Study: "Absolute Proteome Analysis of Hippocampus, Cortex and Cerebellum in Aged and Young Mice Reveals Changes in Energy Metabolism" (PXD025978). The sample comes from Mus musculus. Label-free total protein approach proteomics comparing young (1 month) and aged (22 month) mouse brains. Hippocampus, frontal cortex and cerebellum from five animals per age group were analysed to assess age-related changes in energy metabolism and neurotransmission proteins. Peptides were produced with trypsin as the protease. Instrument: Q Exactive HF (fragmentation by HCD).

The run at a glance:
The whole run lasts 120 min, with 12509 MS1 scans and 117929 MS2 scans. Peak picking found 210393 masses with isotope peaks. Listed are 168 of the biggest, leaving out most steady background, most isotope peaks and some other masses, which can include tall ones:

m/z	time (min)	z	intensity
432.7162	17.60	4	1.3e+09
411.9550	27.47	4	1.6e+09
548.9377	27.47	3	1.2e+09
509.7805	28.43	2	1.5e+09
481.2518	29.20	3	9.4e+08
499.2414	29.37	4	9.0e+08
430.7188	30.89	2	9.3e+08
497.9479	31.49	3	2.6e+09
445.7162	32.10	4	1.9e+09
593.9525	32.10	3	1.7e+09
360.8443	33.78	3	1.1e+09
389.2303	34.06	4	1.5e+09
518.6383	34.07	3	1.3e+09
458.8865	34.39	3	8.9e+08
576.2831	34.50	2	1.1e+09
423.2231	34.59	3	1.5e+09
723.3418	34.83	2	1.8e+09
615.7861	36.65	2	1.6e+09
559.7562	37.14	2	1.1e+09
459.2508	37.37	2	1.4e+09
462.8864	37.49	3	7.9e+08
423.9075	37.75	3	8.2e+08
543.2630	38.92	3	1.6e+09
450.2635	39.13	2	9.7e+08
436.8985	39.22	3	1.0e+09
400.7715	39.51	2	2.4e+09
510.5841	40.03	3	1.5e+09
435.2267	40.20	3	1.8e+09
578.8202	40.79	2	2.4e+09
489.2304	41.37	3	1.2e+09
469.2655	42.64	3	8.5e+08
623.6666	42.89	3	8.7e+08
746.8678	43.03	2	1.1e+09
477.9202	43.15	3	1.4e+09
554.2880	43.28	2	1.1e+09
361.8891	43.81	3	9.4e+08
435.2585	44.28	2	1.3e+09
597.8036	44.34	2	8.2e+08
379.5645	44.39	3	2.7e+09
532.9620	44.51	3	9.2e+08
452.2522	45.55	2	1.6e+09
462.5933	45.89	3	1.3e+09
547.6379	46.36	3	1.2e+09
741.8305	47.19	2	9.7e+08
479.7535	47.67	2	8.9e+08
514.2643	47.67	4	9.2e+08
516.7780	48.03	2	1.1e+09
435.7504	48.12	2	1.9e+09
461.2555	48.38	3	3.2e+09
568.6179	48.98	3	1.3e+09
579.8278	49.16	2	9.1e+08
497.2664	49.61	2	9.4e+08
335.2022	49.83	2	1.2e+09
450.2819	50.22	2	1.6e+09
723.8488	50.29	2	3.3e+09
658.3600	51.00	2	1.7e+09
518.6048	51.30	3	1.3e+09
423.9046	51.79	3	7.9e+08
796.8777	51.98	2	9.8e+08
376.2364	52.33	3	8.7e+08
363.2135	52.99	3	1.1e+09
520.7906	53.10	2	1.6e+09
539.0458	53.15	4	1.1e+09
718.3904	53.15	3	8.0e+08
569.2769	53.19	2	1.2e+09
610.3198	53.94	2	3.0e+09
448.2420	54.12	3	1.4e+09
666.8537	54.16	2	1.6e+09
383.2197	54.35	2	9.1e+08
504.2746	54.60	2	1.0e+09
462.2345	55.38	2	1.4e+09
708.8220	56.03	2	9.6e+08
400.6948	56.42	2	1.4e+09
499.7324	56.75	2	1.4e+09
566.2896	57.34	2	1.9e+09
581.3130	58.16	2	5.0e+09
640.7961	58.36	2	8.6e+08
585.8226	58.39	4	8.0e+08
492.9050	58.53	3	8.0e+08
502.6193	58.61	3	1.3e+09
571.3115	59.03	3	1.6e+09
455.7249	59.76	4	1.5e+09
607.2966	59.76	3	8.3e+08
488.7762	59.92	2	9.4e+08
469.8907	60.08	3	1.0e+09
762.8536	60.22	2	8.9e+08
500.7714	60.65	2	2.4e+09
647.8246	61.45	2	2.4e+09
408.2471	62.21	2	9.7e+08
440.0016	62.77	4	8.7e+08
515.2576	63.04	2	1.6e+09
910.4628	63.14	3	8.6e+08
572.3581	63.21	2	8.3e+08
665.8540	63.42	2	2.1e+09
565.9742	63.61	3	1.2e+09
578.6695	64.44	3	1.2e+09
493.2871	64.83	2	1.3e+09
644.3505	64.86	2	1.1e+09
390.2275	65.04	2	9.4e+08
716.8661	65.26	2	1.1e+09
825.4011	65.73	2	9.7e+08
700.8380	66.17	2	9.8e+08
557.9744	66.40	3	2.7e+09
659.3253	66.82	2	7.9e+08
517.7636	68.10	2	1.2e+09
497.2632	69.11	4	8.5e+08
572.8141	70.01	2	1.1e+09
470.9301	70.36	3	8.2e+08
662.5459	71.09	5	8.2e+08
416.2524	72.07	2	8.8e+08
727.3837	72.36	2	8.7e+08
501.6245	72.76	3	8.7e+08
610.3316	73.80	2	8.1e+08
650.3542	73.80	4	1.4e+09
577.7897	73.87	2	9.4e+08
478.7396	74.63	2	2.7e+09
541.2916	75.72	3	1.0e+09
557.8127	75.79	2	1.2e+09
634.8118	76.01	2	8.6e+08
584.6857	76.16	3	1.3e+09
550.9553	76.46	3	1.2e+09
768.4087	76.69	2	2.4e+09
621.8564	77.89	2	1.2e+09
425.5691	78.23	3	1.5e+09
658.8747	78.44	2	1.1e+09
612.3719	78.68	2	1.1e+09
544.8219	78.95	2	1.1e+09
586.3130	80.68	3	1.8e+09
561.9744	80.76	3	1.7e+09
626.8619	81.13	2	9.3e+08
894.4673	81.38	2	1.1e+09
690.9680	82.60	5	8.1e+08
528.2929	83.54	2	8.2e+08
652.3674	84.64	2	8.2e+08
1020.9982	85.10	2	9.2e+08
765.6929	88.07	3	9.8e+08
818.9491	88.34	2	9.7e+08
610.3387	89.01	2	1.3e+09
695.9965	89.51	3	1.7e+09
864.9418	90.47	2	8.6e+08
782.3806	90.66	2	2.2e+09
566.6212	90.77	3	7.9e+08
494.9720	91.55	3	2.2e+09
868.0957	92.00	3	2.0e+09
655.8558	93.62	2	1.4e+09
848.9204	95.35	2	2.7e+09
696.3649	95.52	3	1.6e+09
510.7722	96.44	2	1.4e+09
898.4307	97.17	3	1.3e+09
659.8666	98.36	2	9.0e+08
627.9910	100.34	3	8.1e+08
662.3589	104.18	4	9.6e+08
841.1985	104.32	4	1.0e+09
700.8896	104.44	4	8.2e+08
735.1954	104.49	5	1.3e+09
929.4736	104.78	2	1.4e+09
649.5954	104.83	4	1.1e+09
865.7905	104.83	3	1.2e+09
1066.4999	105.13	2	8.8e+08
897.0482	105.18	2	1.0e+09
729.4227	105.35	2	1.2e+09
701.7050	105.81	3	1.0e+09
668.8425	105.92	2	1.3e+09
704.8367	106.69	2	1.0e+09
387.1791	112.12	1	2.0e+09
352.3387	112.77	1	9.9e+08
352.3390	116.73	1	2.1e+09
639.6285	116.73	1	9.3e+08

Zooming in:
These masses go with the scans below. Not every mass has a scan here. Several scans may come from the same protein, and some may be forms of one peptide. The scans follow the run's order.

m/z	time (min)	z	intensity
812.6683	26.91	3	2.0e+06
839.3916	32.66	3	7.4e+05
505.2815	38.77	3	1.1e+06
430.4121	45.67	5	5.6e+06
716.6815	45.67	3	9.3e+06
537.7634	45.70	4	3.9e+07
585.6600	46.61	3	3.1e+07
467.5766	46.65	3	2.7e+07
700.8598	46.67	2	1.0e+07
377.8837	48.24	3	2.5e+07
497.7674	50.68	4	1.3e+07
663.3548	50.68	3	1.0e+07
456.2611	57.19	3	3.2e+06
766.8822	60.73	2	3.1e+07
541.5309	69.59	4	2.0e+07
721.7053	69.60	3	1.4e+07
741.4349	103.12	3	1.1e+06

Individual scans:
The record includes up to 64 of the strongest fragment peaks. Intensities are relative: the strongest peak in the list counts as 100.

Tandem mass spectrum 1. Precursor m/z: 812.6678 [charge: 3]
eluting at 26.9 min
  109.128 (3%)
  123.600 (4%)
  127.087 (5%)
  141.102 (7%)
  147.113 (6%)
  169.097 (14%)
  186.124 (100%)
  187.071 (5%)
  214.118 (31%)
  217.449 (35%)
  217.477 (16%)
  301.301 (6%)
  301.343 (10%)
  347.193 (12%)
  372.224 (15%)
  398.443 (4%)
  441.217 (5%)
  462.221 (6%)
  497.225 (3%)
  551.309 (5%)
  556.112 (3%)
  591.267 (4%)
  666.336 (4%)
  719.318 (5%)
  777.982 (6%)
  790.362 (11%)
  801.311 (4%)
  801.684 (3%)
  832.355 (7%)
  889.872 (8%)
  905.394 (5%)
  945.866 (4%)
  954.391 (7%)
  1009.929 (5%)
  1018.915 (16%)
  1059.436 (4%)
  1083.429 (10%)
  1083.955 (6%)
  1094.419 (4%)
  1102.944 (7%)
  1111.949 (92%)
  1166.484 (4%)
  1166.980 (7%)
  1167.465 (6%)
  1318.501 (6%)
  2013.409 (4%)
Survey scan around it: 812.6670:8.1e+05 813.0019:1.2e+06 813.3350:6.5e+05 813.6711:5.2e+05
Peak annotations: 147.113 (y1 +K), 347.193 (y3 +AE), 462.221 (y4 +D), 591.267 (y5 +E), 719.318 (y6 +Q), 790.362 (y7 +A), 905.394 (y8 +D), 832.355 (y15(2+)), 889.872 (y16(2+) +D), 954.391 (y17(2+) +E), 1018.915 (y18(2+) +E), 1083.429 (y19(2+) +E), 1111.949 (y20(2+) +G), 214.118 (b2 +NV), 945.866 (y17-17(2+)), 1102.944 (y20-18(2+)), 186.124 (a2), 187.071 (int GE)
Ranked matches: {"NVGEEEDEERGSAEDAQEDAEK": "confident"}
From: Isoform 3 of Protein CLEC16A (Clec16a, Q80U30-3) (or a close relative)

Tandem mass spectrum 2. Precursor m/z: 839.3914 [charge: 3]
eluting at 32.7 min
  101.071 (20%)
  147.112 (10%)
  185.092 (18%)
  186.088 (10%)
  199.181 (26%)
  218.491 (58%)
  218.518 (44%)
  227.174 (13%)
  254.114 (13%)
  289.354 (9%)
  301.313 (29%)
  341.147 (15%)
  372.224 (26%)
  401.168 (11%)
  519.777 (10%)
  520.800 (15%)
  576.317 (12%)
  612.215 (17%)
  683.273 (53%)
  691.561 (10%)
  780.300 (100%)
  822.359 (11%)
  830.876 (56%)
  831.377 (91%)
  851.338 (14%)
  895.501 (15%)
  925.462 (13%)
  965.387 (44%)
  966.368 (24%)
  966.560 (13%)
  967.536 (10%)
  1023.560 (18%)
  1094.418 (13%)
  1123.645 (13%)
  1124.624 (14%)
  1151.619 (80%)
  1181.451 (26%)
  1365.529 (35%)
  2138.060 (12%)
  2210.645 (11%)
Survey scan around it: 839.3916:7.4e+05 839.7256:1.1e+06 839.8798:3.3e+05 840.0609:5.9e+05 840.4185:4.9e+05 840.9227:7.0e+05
Peak annotations: 147.112 (y1 +K), 612.215 (y6), 780.300 (y8 +PA), 851.338 (y9 +A), 965.387 (y11 +GG), 1094.418 (y12 +E), 1181.451 (y13 +S), 1365.529 (y15 +PS), 683.273 (y15(2+)), 227.174 (b2 +LL), 895.501 (b7), 966.560 (b8 +A), 1023.560 (b9 +G), 1151.619 (b10 +Q), 576.317 (b10(2+)), 199.181 (a2), 185.092 (int PS), 186.088 (int GQ), 341.147 (int PAGD), 401.168 (int PSSE), 101.071 (imm Q)
Ranked matches: {"LLQQRQQAGQPSSEGGAPAGDCCSK": "confident"}
From: Protein phosphatase 1 regulatory subunit 3G (Ppp1r3g, Q9CW07)

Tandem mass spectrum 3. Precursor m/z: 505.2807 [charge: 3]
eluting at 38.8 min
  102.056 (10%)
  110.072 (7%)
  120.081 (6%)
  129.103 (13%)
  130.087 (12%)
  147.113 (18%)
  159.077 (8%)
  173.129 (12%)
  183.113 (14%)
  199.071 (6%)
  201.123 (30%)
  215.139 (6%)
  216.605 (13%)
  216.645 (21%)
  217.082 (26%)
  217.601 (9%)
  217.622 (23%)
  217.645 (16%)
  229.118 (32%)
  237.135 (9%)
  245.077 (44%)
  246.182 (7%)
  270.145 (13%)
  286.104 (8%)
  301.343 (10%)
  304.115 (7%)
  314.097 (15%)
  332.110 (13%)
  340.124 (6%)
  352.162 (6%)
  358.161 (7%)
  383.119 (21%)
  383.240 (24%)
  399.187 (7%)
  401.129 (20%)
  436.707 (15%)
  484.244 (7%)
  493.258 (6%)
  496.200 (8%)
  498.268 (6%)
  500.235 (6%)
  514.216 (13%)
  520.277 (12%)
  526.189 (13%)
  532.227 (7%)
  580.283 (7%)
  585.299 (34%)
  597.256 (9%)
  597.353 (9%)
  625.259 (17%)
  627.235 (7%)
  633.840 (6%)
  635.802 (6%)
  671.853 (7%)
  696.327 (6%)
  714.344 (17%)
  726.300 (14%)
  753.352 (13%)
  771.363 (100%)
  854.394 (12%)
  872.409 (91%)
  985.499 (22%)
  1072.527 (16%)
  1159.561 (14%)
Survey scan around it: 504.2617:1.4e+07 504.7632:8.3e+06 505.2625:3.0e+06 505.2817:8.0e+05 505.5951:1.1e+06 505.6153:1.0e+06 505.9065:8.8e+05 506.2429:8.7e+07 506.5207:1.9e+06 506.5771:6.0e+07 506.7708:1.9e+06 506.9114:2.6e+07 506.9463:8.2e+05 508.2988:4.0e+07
Peak annotations: no assignments
Ranked matches: no reliable match

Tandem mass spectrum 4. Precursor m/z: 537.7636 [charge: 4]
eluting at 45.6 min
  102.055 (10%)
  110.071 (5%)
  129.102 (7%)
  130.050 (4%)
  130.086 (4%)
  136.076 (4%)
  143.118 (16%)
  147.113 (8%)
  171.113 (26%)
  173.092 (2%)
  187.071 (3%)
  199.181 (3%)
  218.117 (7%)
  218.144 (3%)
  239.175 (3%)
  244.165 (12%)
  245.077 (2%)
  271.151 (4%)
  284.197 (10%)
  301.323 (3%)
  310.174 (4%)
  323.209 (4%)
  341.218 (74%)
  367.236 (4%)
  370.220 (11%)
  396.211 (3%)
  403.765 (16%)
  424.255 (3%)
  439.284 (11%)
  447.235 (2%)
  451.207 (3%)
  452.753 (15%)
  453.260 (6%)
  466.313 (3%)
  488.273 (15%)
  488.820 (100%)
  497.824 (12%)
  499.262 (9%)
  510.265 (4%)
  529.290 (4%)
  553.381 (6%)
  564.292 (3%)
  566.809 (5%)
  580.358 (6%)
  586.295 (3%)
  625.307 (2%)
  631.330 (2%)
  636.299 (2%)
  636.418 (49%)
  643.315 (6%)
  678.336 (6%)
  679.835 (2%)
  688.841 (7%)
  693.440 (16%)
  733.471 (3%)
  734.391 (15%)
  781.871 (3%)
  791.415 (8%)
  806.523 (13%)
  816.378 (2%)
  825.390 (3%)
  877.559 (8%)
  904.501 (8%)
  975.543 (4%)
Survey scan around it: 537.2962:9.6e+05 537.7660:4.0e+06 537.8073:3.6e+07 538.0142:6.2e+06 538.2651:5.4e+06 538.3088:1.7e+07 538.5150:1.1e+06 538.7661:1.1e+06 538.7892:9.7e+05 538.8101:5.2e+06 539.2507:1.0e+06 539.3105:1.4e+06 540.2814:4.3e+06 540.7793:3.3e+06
Peak annotations: 147.113 (y1 +K), 310.174 (y2 +Y), 447.235 (y3 +H), 510.265 (y8(2+)), 566.809 (y9(2+) +L), 631.330 (y10(2+) +E), 688.841 (y11(2+) +D), 781.871 (y13(2+) +GE), 825.390 (y14(2+) +S), 271.151 (b2 +RN), 370.220 (b3 +V), 499.262 (b4 +E), 586.295 (b5 +S), 643.315 (b6 +G), 129.102 (y1-18), 130.086 (y1-17), 679.835 (y11-18(2+)), 816.378 (y14-18(2+)), 625.307 (b6-18), 102.055 (imm E), 110.071 (imm H), 136.076 (imm Y)
Ranked matches: {"RNVESGEDELTSRLDHYK": "probable"}
From: Serine/threonine-protein phosphatase PGAM5, mitochondrial (Pgam5, Q8BX10)

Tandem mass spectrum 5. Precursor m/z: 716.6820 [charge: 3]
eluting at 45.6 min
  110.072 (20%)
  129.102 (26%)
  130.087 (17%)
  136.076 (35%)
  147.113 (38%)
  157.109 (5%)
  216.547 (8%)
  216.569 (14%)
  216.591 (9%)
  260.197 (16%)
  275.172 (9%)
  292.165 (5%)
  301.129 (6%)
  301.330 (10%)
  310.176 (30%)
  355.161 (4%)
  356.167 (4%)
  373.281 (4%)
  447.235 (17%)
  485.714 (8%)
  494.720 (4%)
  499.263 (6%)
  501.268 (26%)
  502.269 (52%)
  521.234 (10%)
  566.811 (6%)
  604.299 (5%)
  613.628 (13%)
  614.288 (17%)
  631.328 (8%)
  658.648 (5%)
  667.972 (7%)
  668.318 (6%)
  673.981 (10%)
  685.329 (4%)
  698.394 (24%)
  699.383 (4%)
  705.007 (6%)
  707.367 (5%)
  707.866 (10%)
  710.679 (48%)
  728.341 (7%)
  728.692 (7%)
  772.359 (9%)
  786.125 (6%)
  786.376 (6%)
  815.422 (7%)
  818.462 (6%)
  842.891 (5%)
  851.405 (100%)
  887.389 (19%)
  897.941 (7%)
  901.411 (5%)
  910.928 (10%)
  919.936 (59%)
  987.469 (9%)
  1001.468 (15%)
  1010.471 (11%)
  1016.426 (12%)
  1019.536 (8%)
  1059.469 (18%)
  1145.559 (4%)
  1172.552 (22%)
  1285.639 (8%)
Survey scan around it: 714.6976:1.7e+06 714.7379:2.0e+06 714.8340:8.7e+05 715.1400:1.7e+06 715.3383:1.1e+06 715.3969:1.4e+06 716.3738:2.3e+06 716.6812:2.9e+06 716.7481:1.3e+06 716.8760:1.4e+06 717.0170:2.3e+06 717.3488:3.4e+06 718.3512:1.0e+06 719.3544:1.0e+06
The same neutral mass as scan 4, at another charge and at about the same time. The peaks in common include that scan's b4, y1, y2, y3, y9(2+) and y10(2+).
Peak annotations: 147.113 (y1 +K), 310.176 (y2 +Y), 447.235 (y3 +H), 1019.536 (y8), 566.811 (y9(2+) +L), 631.328 (y10(2+) +E), 499.263 (b4), 772.359 (b7 +SGE), 887.389 (b8 +D), 1016.426 (b9 +E), 851.405 (b15(2+)), 919.936 (b16(2+) +H), 1001.468 (b17(2+) +Y), 129.102 (y1-18), 130.087 (y1-17), 292.165 (y2-18), 501.268 (y8-18(2+)), 987.469 (y17-18(2+)), 728.341 (b13-18(2+)), 842.891 (b15-17(2+)), 910.928 (b16-18(2+)), 710.679 (precursor-18(3+)), 301.129 (int HY), 110.072 (imm H), 136.076 (imm Y)
Ranked matches: {"RNVESGEDELTSRLDHYK": "probable"}
From: Serine/threonine-protein phosphatase PGAM5, mitochondrial (Pgam5, Q8BX10)
Probably co-isolated: RDVAGDASESALLK, charge 2, m/z 716.38; its peaks: 260.197 (y2), 373.281 (y3), 614.288 (b6), 685.329 (b7), 818.462 (y8), 1059.469 (b11), 1172.552 (b12), 1285.639 (b13)

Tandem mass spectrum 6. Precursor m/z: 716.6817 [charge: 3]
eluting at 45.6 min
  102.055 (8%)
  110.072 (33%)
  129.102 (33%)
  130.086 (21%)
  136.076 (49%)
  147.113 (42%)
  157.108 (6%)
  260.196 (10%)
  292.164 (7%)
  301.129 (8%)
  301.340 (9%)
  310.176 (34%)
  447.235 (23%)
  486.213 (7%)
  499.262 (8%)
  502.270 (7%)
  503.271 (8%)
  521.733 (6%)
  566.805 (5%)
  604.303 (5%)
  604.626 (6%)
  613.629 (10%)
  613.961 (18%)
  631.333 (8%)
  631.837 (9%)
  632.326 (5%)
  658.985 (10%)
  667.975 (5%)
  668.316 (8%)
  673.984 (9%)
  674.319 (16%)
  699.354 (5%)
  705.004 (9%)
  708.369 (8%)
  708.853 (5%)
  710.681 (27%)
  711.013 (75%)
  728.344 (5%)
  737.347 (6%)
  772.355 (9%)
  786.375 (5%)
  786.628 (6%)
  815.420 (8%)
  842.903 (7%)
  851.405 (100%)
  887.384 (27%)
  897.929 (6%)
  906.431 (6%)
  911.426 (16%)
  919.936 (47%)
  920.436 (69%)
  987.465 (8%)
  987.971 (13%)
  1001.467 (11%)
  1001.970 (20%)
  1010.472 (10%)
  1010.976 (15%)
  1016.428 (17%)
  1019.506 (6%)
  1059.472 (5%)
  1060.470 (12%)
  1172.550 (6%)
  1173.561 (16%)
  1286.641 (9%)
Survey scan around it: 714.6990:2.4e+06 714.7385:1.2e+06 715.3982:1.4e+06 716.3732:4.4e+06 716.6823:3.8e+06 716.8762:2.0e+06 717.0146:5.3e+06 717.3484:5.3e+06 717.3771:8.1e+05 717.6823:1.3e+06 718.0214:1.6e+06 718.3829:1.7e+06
Same precursor as scan 5 and at about the same time. Shared peaks include scan 5's b15(2+), b16(2+), b17(2+), y1, y2, y3, y9(2+) and y10(2+).
Peak annotations: 147.113 (y1 +K), 310.176 (y2 +Y), 447.235 (y3 +H), 566.805 (y9(2+)), 631.333 (y10(2+) +E), 499.262 (b4), 772.355 (b7 +SGE), 887.384 (b8 +D), 1016.428 (b9 +E), 737.347 (b13(2+)), 851.405 (b15(2+) +LD), 919.936 (b16(2+) +H), 1001.467 (b17(2+) +Y), 129.102 (y1-18), 130.086 (y1-17), 292.164 (y2-18), 987.465 (y17-18(2+)), 728.344 (b13-18(2+)), 911.426 (b16-17(2+)), 710.681 (precursor-18(3+)), 711.013 (precursor-17(3+)), 301.129 (int HY), 102.055 (imm E), 110.072 (imm H), 136.076 (imm Y), 631.837 (y10(2+) iso1), 920.436 (b16(2+) iso1), 987.971 (y17-18(2+) iso1), 1001.970 (b17(2+) iso1)
Ranked matches: {"RNVESGEDELTSRLDHYK": "probable"}
From: Serine/threonine-protein phosphatase PGAM5, mitochondrial (Pgam5, Q8BX10)

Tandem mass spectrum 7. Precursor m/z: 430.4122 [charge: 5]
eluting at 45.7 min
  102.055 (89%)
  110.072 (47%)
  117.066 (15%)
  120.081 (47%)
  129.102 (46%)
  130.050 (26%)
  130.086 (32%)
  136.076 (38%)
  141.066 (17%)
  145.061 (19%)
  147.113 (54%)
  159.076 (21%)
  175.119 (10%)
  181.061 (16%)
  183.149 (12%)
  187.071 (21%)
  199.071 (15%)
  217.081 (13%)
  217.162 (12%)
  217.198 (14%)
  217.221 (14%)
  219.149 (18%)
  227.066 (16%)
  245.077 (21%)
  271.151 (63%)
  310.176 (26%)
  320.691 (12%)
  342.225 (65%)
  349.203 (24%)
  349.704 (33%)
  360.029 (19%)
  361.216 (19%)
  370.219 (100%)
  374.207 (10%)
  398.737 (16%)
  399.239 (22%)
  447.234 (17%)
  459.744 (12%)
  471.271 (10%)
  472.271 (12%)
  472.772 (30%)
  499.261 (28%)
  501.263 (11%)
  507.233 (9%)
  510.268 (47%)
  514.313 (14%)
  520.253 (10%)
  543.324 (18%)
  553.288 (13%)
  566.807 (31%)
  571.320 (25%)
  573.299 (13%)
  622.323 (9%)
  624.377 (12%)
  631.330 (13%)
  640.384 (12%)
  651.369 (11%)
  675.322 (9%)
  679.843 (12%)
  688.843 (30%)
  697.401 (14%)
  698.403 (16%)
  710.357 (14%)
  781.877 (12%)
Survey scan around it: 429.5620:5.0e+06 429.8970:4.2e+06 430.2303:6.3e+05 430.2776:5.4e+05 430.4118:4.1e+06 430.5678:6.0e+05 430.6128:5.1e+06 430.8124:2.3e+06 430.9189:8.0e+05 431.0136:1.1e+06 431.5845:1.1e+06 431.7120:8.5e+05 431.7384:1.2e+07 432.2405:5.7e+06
The same neutral mass as scan 5, in a different charge state and at about the same time. The peaks in common include scan 5's b4, y1, y2, y3, y9(2+) and y10(2+).
Peak annotations: 147.113 (y1 +K), 310.176 (y2 +Y), 447.234 (y3 +H), 459.744 (y7(2+)), 510.268 (y8(2+) +T), 566.807 (y9(2+) +L), 631.330 (y10(2+) +E), 688.843 (y11(2+) +D), 781.877 (y13(2+) +GE), 271.151 (b2 +RN), 370.219 (b3 +V), 499.261 (b4 +E), 129.102 (y1-18), 130.086 (y1-17), 501.263 (y8-18(2+)), 622.323 (y10-18(2+)), 679.843 (y11-18(2+)), 342.225 (a3), 117.066 (int SG-28), 145.061 (int SG), 159.076 (int GE-28), 187.071 (int GE), 199.071 (int ES-18), 217.081 (int ES), 227.066 (int ED-18), 245.077 (int ED), 102.055 (imm E), 110.072 (imm H), 136.076 (imm Y)
Ranked matches: {"RNVESGEDELTSRLDHYK": "confident"}
From: Serine/threonine-protein phosphatase PGAM5, mitochondrial (Pgam5, Q8BX10)

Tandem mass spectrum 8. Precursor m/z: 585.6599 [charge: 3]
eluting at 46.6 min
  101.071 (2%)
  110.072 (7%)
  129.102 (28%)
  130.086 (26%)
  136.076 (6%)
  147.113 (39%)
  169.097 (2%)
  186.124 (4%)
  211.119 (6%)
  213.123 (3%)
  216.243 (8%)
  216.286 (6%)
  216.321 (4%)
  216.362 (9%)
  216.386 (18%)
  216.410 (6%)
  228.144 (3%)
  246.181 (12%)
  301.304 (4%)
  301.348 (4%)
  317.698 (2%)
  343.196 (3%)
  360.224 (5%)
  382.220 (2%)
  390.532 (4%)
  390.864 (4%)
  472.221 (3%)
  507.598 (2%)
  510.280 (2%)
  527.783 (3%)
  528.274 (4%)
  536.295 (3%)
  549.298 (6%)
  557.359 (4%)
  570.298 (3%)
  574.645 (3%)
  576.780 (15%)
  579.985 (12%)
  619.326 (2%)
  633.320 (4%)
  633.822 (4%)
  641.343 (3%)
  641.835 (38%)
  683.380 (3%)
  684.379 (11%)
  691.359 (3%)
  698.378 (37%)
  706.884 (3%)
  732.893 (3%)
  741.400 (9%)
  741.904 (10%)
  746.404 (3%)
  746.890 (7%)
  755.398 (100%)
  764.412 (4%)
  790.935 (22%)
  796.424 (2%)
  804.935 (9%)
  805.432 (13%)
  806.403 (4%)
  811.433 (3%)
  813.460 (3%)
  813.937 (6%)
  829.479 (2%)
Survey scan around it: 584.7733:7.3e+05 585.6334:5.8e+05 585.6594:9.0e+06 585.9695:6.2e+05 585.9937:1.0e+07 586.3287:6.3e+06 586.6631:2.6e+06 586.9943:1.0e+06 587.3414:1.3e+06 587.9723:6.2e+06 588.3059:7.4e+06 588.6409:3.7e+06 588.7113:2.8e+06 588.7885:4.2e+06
Peak annotations: no assignments
Ranked matches: unidentified

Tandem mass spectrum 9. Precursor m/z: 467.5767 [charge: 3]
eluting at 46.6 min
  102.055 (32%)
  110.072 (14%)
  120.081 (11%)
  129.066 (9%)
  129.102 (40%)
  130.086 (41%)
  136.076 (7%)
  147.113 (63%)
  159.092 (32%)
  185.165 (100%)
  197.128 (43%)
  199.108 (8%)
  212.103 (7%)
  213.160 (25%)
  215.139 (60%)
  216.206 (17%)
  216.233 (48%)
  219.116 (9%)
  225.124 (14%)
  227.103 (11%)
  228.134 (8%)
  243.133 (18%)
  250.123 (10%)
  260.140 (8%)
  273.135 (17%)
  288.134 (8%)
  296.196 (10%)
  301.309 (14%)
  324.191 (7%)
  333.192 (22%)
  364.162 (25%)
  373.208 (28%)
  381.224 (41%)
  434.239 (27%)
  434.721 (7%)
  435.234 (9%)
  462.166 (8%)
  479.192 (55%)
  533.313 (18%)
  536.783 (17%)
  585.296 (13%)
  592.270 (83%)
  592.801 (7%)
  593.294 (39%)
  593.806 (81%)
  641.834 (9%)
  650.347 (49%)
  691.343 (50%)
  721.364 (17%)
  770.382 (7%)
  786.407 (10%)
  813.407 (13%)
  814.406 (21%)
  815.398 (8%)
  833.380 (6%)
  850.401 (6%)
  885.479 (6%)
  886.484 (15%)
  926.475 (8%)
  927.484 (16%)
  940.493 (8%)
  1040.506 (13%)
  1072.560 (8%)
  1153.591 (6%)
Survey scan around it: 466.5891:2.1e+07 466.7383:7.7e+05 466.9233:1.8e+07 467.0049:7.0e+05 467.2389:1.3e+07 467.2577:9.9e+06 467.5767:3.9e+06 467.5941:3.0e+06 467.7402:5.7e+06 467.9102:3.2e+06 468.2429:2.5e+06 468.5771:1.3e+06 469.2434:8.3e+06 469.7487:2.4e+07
Peak annotations: 147.113 (y1 +K), 333.192 (y2 +W), 434.239 (y3 +T), 533.313 (y4 +V), 243.133 (b2 +EL), 129.102 (y1-18), 130.086 (y1-17), 225.124 (b2-18), 381.224 (b3-18), 721.364 (b6-18), 850.401 (b7-18), 102.055 (a1), 215.139 (a2), 159.092 (imm W)
Ranked matches: {"ELRPNEEVTWK": "confident"}
From: NADH dehydrogenase [ubiquinone] 1 beta subcomplex subunit 1 (Ndufb1, P0DN34)

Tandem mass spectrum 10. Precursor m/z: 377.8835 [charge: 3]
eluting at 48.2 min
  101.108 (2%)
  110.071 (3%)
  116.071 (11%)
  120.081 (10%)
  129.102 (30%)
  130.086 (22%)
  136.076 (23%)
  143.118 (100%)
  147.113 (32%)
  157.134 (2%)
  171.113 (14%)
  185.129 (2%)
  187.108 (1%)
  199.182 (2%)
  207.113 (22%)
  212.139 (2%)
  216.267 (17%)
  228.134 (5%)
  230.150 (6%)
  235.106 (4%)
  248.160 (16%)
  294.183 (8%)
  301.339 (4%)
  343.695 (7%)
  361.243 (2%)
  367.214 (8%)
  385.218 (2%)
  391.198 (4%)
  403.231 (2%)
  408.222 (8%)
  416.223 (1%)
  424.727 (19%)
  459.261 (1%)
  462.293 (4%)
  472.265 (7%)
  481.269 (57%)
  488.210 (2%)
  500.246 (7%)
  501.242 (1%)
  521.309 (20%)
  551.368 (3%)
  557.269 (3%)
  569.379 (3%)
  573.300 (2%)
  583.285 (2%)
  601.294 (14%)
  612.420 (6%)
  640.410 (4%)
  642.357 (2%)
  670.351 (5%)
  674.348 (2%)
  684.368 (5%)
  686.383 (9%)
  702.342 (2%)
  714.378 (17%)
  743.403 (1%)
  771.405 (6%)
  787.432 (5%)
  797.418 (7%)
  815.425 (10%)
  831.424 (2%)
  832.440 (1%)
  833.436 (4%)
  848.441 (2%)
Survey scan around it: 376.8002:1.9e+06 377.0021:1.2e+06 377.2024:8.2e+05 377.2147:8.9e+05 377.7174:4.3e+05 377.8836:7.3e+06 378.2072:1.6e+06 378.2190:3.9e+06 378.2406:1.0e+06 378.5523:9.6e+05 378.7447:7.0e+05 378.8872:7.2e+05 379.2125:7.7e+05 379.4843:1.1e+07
Peak annotations: 147.113 (y1 +K), 230.150 (b2 +KT), 686.383 (b7), 343.695 (b7(2+)), 815.425 (b8 +E), 129.102 (y1-18), 130.086 (y1-17), 212.139 (b2-18), 797.418 (b8-18), 101.108 (a1), 787.432 (a8)
Ranked matches: {"KTQAASVEAVK": "likely", "LKNATNELTK": "unlikely"}
Different peptides fit this precursor.
From: DNA polymerase delta subunit 2 (Pold2, O35654), if the peptide is right

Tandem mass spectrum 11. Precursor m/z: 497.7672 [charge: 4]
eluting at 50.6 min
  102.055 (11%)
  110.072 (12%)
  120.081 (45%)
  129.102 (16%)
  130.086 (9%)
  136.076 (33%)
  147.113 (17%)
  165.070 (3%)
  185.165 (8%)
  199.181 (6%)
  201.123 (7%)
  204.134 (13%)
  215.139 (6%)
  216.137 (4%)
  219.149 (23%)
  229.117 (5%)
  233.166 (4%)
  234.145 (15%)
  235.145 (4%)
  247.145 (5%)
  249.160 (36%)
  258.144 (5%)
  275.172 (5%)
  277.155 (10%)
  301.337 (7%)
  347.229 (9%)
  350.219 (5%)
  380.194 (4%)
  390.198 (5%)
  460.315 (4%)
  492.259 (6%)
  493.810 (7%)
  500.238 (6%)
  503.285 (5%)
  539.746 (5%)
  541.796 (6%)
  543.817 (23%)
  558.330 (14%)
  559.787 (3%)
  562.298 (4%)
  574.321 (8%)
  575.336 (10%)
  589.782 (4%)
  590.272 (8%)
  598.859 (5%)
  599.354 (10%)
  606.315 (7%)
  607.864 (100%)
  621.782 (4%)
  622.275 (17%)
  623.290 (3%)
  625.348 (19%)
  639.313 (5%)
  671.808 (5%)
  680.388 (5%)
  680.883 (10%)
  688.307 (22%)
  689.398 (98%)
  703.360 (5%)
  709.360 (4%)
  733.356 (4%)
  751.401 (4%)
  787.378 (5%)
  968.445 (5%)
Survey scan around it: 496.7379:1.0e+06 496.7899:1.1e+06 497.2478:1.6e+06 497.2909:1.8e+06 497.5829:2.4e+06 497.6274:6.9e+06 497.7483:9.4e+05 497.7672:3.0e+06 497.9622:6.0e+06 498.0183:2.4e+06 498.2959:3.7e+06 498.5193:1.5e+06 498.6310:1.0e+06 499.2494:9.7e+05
Peak annotations: 147.113 (y1 +K), 234.145 (y2 +S), 347.229 (y3 +I), 460.315 (y4 +I), 575.336 (y5 +D), 503.285 (y9(2+)), 350.219 (b3 +IVH), 492.259 (b9(2+)), 541.796 (b10(2+) +V), 606.315 (b11(2+) +E), 129.102 (y1-18), 130.086 (y1-17), 216.137 (y2-18), 185.165 (a2), 102.055 (imm E), 110.072 (imm H)
Ranked matches: {"IVHSSMTRAVETTDIISK": "probable"}
From: Serine/threonine-protein phosphatase PGAM5, mitochondrial (Pgam5, Q8BX10)

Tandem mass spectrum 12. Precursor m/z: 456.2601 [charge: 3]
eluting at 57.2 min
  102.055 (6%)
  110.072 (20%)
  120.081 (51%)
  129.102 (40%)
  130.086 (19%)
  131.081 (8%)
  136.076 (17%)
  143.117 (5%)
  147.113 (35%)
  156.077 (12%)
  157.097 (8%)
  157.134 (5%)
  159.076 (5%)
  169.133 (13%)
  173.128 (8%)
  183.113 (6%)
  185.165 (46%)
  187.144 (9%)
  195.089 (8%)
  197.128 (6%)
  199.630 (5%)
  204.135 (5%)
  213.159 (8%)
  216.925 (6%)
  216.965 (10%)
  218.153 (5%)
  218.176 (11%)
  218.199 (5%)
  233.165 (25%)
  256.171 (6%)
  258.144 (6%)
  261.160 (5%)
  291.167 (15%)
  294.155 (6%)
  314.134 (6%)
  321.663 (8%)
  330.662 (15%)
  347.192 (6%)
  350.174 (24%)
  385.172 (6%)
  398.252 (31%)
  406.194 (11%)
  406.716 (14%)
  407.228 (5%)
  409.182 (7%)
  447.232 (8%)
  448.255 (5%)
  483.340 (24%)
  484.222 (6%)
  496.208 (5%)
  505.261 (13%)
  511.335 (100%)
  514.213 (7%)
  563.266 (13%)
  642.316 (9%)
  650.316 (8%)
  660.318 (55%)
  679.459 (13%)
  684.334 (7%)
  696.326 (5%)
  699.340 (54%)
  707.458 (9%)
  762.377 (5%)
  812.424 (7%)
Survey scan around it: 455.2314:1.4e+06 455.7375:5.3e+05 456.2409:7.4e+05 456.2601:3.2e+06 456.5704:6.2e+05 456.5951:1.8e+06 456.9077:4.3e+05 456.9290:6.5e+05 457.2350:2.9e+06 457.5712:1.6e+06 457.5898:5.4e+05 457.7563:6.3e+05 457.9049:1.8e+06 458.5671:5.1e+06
Peak annotations: 147.113 (y1 +K), 347.192 (y3 +AE), 563.266 (y5 +SE), 660.318 (y6 +P), 330.662 (y6(2+)), 398.252 (b3 +RIQ), 199.630 (b3(2+)), 511.335 (b4 +L), 256.171 (b4(2+)), 707.458 (b6 +PV), 129.102 (y1-18), 130.086 (y1-17), 258.144 (y2-18), 483.340 (a4), 679.459 (a6), 314.134 (int PSE), 385.172 (int PSEA), 514.213 (int PSEAE), 102.055 (imm E)
Ranked matches: {"RIQLPVPSEAEK": "confident"}
From: Isoform 3 of Protein CLEC16A (Clec16a, Q80U30-3) (or a close relative)

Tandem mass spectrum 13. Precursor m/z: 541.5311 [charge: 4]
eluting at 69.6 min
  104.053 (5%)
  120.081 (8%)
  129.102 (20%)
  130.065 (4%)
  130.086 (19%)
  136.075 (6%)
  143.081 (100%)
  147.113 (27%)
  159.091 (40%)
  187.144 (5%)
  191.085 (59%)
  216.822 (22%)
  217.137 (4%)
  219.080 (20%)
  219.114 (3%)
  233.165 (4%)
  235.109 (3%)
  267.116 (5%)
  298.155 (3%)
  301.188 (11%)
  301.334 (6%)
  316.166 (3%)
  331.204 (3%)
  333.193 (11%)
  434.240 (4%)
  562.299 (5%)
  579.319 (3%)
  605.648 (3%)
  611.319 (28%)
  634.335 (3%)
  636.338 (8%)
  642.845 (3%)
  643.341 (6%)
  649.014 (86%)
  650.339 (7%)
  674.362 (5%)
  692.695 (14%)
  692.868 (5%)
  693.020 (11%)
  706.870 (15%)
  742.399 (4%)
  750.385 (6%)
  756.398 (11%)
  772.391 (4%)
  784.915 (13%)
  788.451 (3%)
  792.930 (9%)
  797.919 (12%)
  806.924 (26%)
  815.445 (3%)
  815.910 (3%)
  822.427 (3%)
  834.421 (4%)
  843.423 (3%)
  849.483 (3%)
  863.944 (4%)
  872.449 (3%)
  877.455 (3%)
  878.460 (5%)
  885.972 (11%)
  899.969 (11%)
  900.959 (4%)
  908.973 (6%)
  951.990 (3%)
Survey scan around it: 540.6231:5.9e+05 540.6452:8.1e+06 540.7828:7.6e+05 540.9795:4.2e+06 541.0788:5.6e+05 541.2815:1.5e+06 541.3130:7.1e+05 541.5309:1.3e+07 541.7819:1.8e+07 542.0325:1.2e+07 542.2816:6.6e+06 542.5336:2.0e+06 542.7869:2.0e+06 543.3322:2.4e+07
Against scan 9, the neutral mass is about 762.39 Da heavier. Recurring here: that scan's y1, y2 and y3.
Peak annotations: 147.113 (y1 +K), 333.193 (y2 +W), 434.240 (y3 +T), 636.338 (y10(2+)), 562.299 (y13(3+) +QRE), 611.319 (y14(3+) +F), 649.014 (y15(3+) +L), 692.695 (y16(3+) +M), 219.080 (b2 +SM), 815.910 (b13(2+)), 129.102 (y1-18), 130.086 (y1-17), 316.166 (y2-17), 834.421 (y13-17(2+)), 191.085 (a2), 104.053 (imm M), 120.081 (imm F), 159.091 (imm W)
Ranked matches: {"SMLFQRELRPNEEVTWK": "confident"}
From: NADH dehydrogenase [ubiquinone] 1 beta subcomplex subunit 1 (Ndufb1, P0DN34)

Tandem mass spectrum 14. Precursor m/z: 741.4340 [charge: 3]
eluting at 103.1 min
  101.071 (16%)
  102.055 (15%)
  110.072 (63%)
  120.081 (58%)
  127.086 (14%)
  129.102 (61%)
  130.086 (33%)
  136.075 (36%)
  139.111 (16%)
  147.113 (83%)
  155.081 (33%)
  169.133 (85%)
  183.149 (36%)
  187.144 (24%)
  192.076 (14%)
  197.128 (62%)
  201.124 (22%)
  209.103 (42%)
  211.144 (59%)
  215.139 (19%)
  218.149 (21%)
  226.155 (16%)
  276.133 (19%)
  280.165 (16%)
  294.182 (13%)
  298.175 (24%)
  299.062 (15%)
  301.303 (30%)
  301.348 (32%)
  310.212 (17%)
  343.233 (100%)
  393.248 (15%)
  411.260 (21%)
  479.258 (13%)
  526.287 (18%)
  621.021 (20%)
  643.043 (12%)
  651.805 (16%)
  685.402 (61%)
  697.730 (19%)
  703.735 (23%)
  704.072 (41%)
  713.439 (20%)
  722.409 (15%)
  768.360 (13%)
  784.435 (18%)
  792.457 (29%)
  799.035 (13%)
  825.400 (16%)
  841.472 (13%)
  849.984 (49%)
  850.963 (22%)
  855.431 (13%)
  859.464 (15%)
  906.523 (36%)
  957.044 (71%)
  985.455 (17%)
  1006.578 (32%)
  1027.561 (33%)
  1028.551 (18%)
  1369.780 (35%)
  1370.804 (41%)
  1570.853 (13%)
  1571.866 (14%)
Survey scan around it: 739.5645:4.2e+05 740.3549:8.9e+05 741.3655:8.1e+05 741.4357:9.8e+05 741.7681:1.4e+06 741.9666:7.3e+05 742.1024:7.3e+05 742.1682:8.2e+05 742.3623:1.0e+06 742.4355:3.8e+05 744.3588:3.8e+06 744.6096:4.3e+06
Peak annotations: 147.113 (y1 +K), 343.233 (y3 +PV), 685.402 (y13(2+)), 849.984 (y16(2+) +DTI), 906.523 (y17(2+) +L), 957.044 (y18(2+) +T), 1006.578 (y19(2+) +V), 703.735 (y20(3+) +P), 211.144 (b2 +IP), 310.212 (b3 +V), 411.260 (b4 +T), 841.472 (b16(2+)), 129.102 (y1-18), 130.086 (y1-17), 393.248 (b4-18), 722.409 (b7-18), 183.149 (a2), 169.133 (int PV-28), 187.144 (int TL-28), 197.128 (int PV), 201.124 (int VT), 215.139 (int TL), 276.133 (int FQ), 280.165 (int PVT-18), 298.175 (int PVT), 526.287 (int PVTLD), 101.071 (imm Q), 120.081 (imm F), 704.072 (y20(3+) iso1)
Ranked matches: {"IPVTLDTIPVFQRGGSVVPVK": "probable"}
From: Neutral alpha-glucosidase C (Ganc, Q8BVW0)

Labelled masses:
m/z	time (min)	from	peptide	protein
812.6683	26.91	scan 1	NVGEEEDEERGSAEDAQEDAEK	Clec16a (or a close relative)
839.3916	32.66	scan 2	LLQQRQQAGQPSSEGGAPAGDCCSK	Ppp1r3g
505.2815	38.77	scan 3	unlabelled	-
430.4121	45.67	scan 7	RNVESGEDELTSRLDHYK	Pgam5
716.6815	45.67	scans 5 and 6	RNVESGEDELTSRLDHYK	Pgam5
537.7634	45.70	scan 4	RNVESGEDELTSRLDHYK	Pgam5
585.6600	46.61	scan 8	unlabelled	-
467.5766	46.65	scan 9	ELRPNEEVTWK	Ndufb1
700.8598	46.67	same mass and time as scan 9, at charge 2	ELRPNEEVTWK	Ndufb1
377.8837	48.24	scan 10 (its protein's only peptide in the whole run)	KTQAASVEAVK (uncertain)	Pold2, if the peptide is right (rests on one peptide)
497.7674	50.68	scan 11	IVHSSMTRAVETTDIISK	Pgam5
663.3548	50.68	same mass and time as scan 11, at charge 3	IVHSSMTRAVETTDIISK	Pgam5
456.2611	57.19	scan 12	RIQLPVPSEAEK	Clec16a (or a close relative)
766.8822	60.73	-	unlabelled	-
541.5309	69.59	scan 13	SMLFQRELRPNEEVTWK	Ndufb1
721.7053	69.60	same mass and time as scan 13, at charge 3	SMLFQRELRPNEEVTWK	Ndufb1
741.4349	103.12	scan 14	IPVTLDTIPVFQRGGSVVPVK	Ganc

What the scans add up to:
- Scans 1 and 12: 2 peptides of Isoform 3 of Protein CLEC16A (Clec16a, Q80U30-3). These scans cover residues 393-414 and 519-530 of its 912 residues. Each could also come from a close relative.
- Scans 4, 5, 6, 7 and 11: 2 peptides of Serine/threonine-protein phosphatase PGAM5, mitochondrial (Pgam5, Q8BX10). These scans cover residues 75-92 and 144-161 of its 288 residues.
- Scans 9 and 13: 2 peptides of NADH dehydrogenase [ubiquinone] 1 beta subcomplex subunit 1 (Ndufb1, P0DN34). These scans cover residues 41-57 of its 57 residues.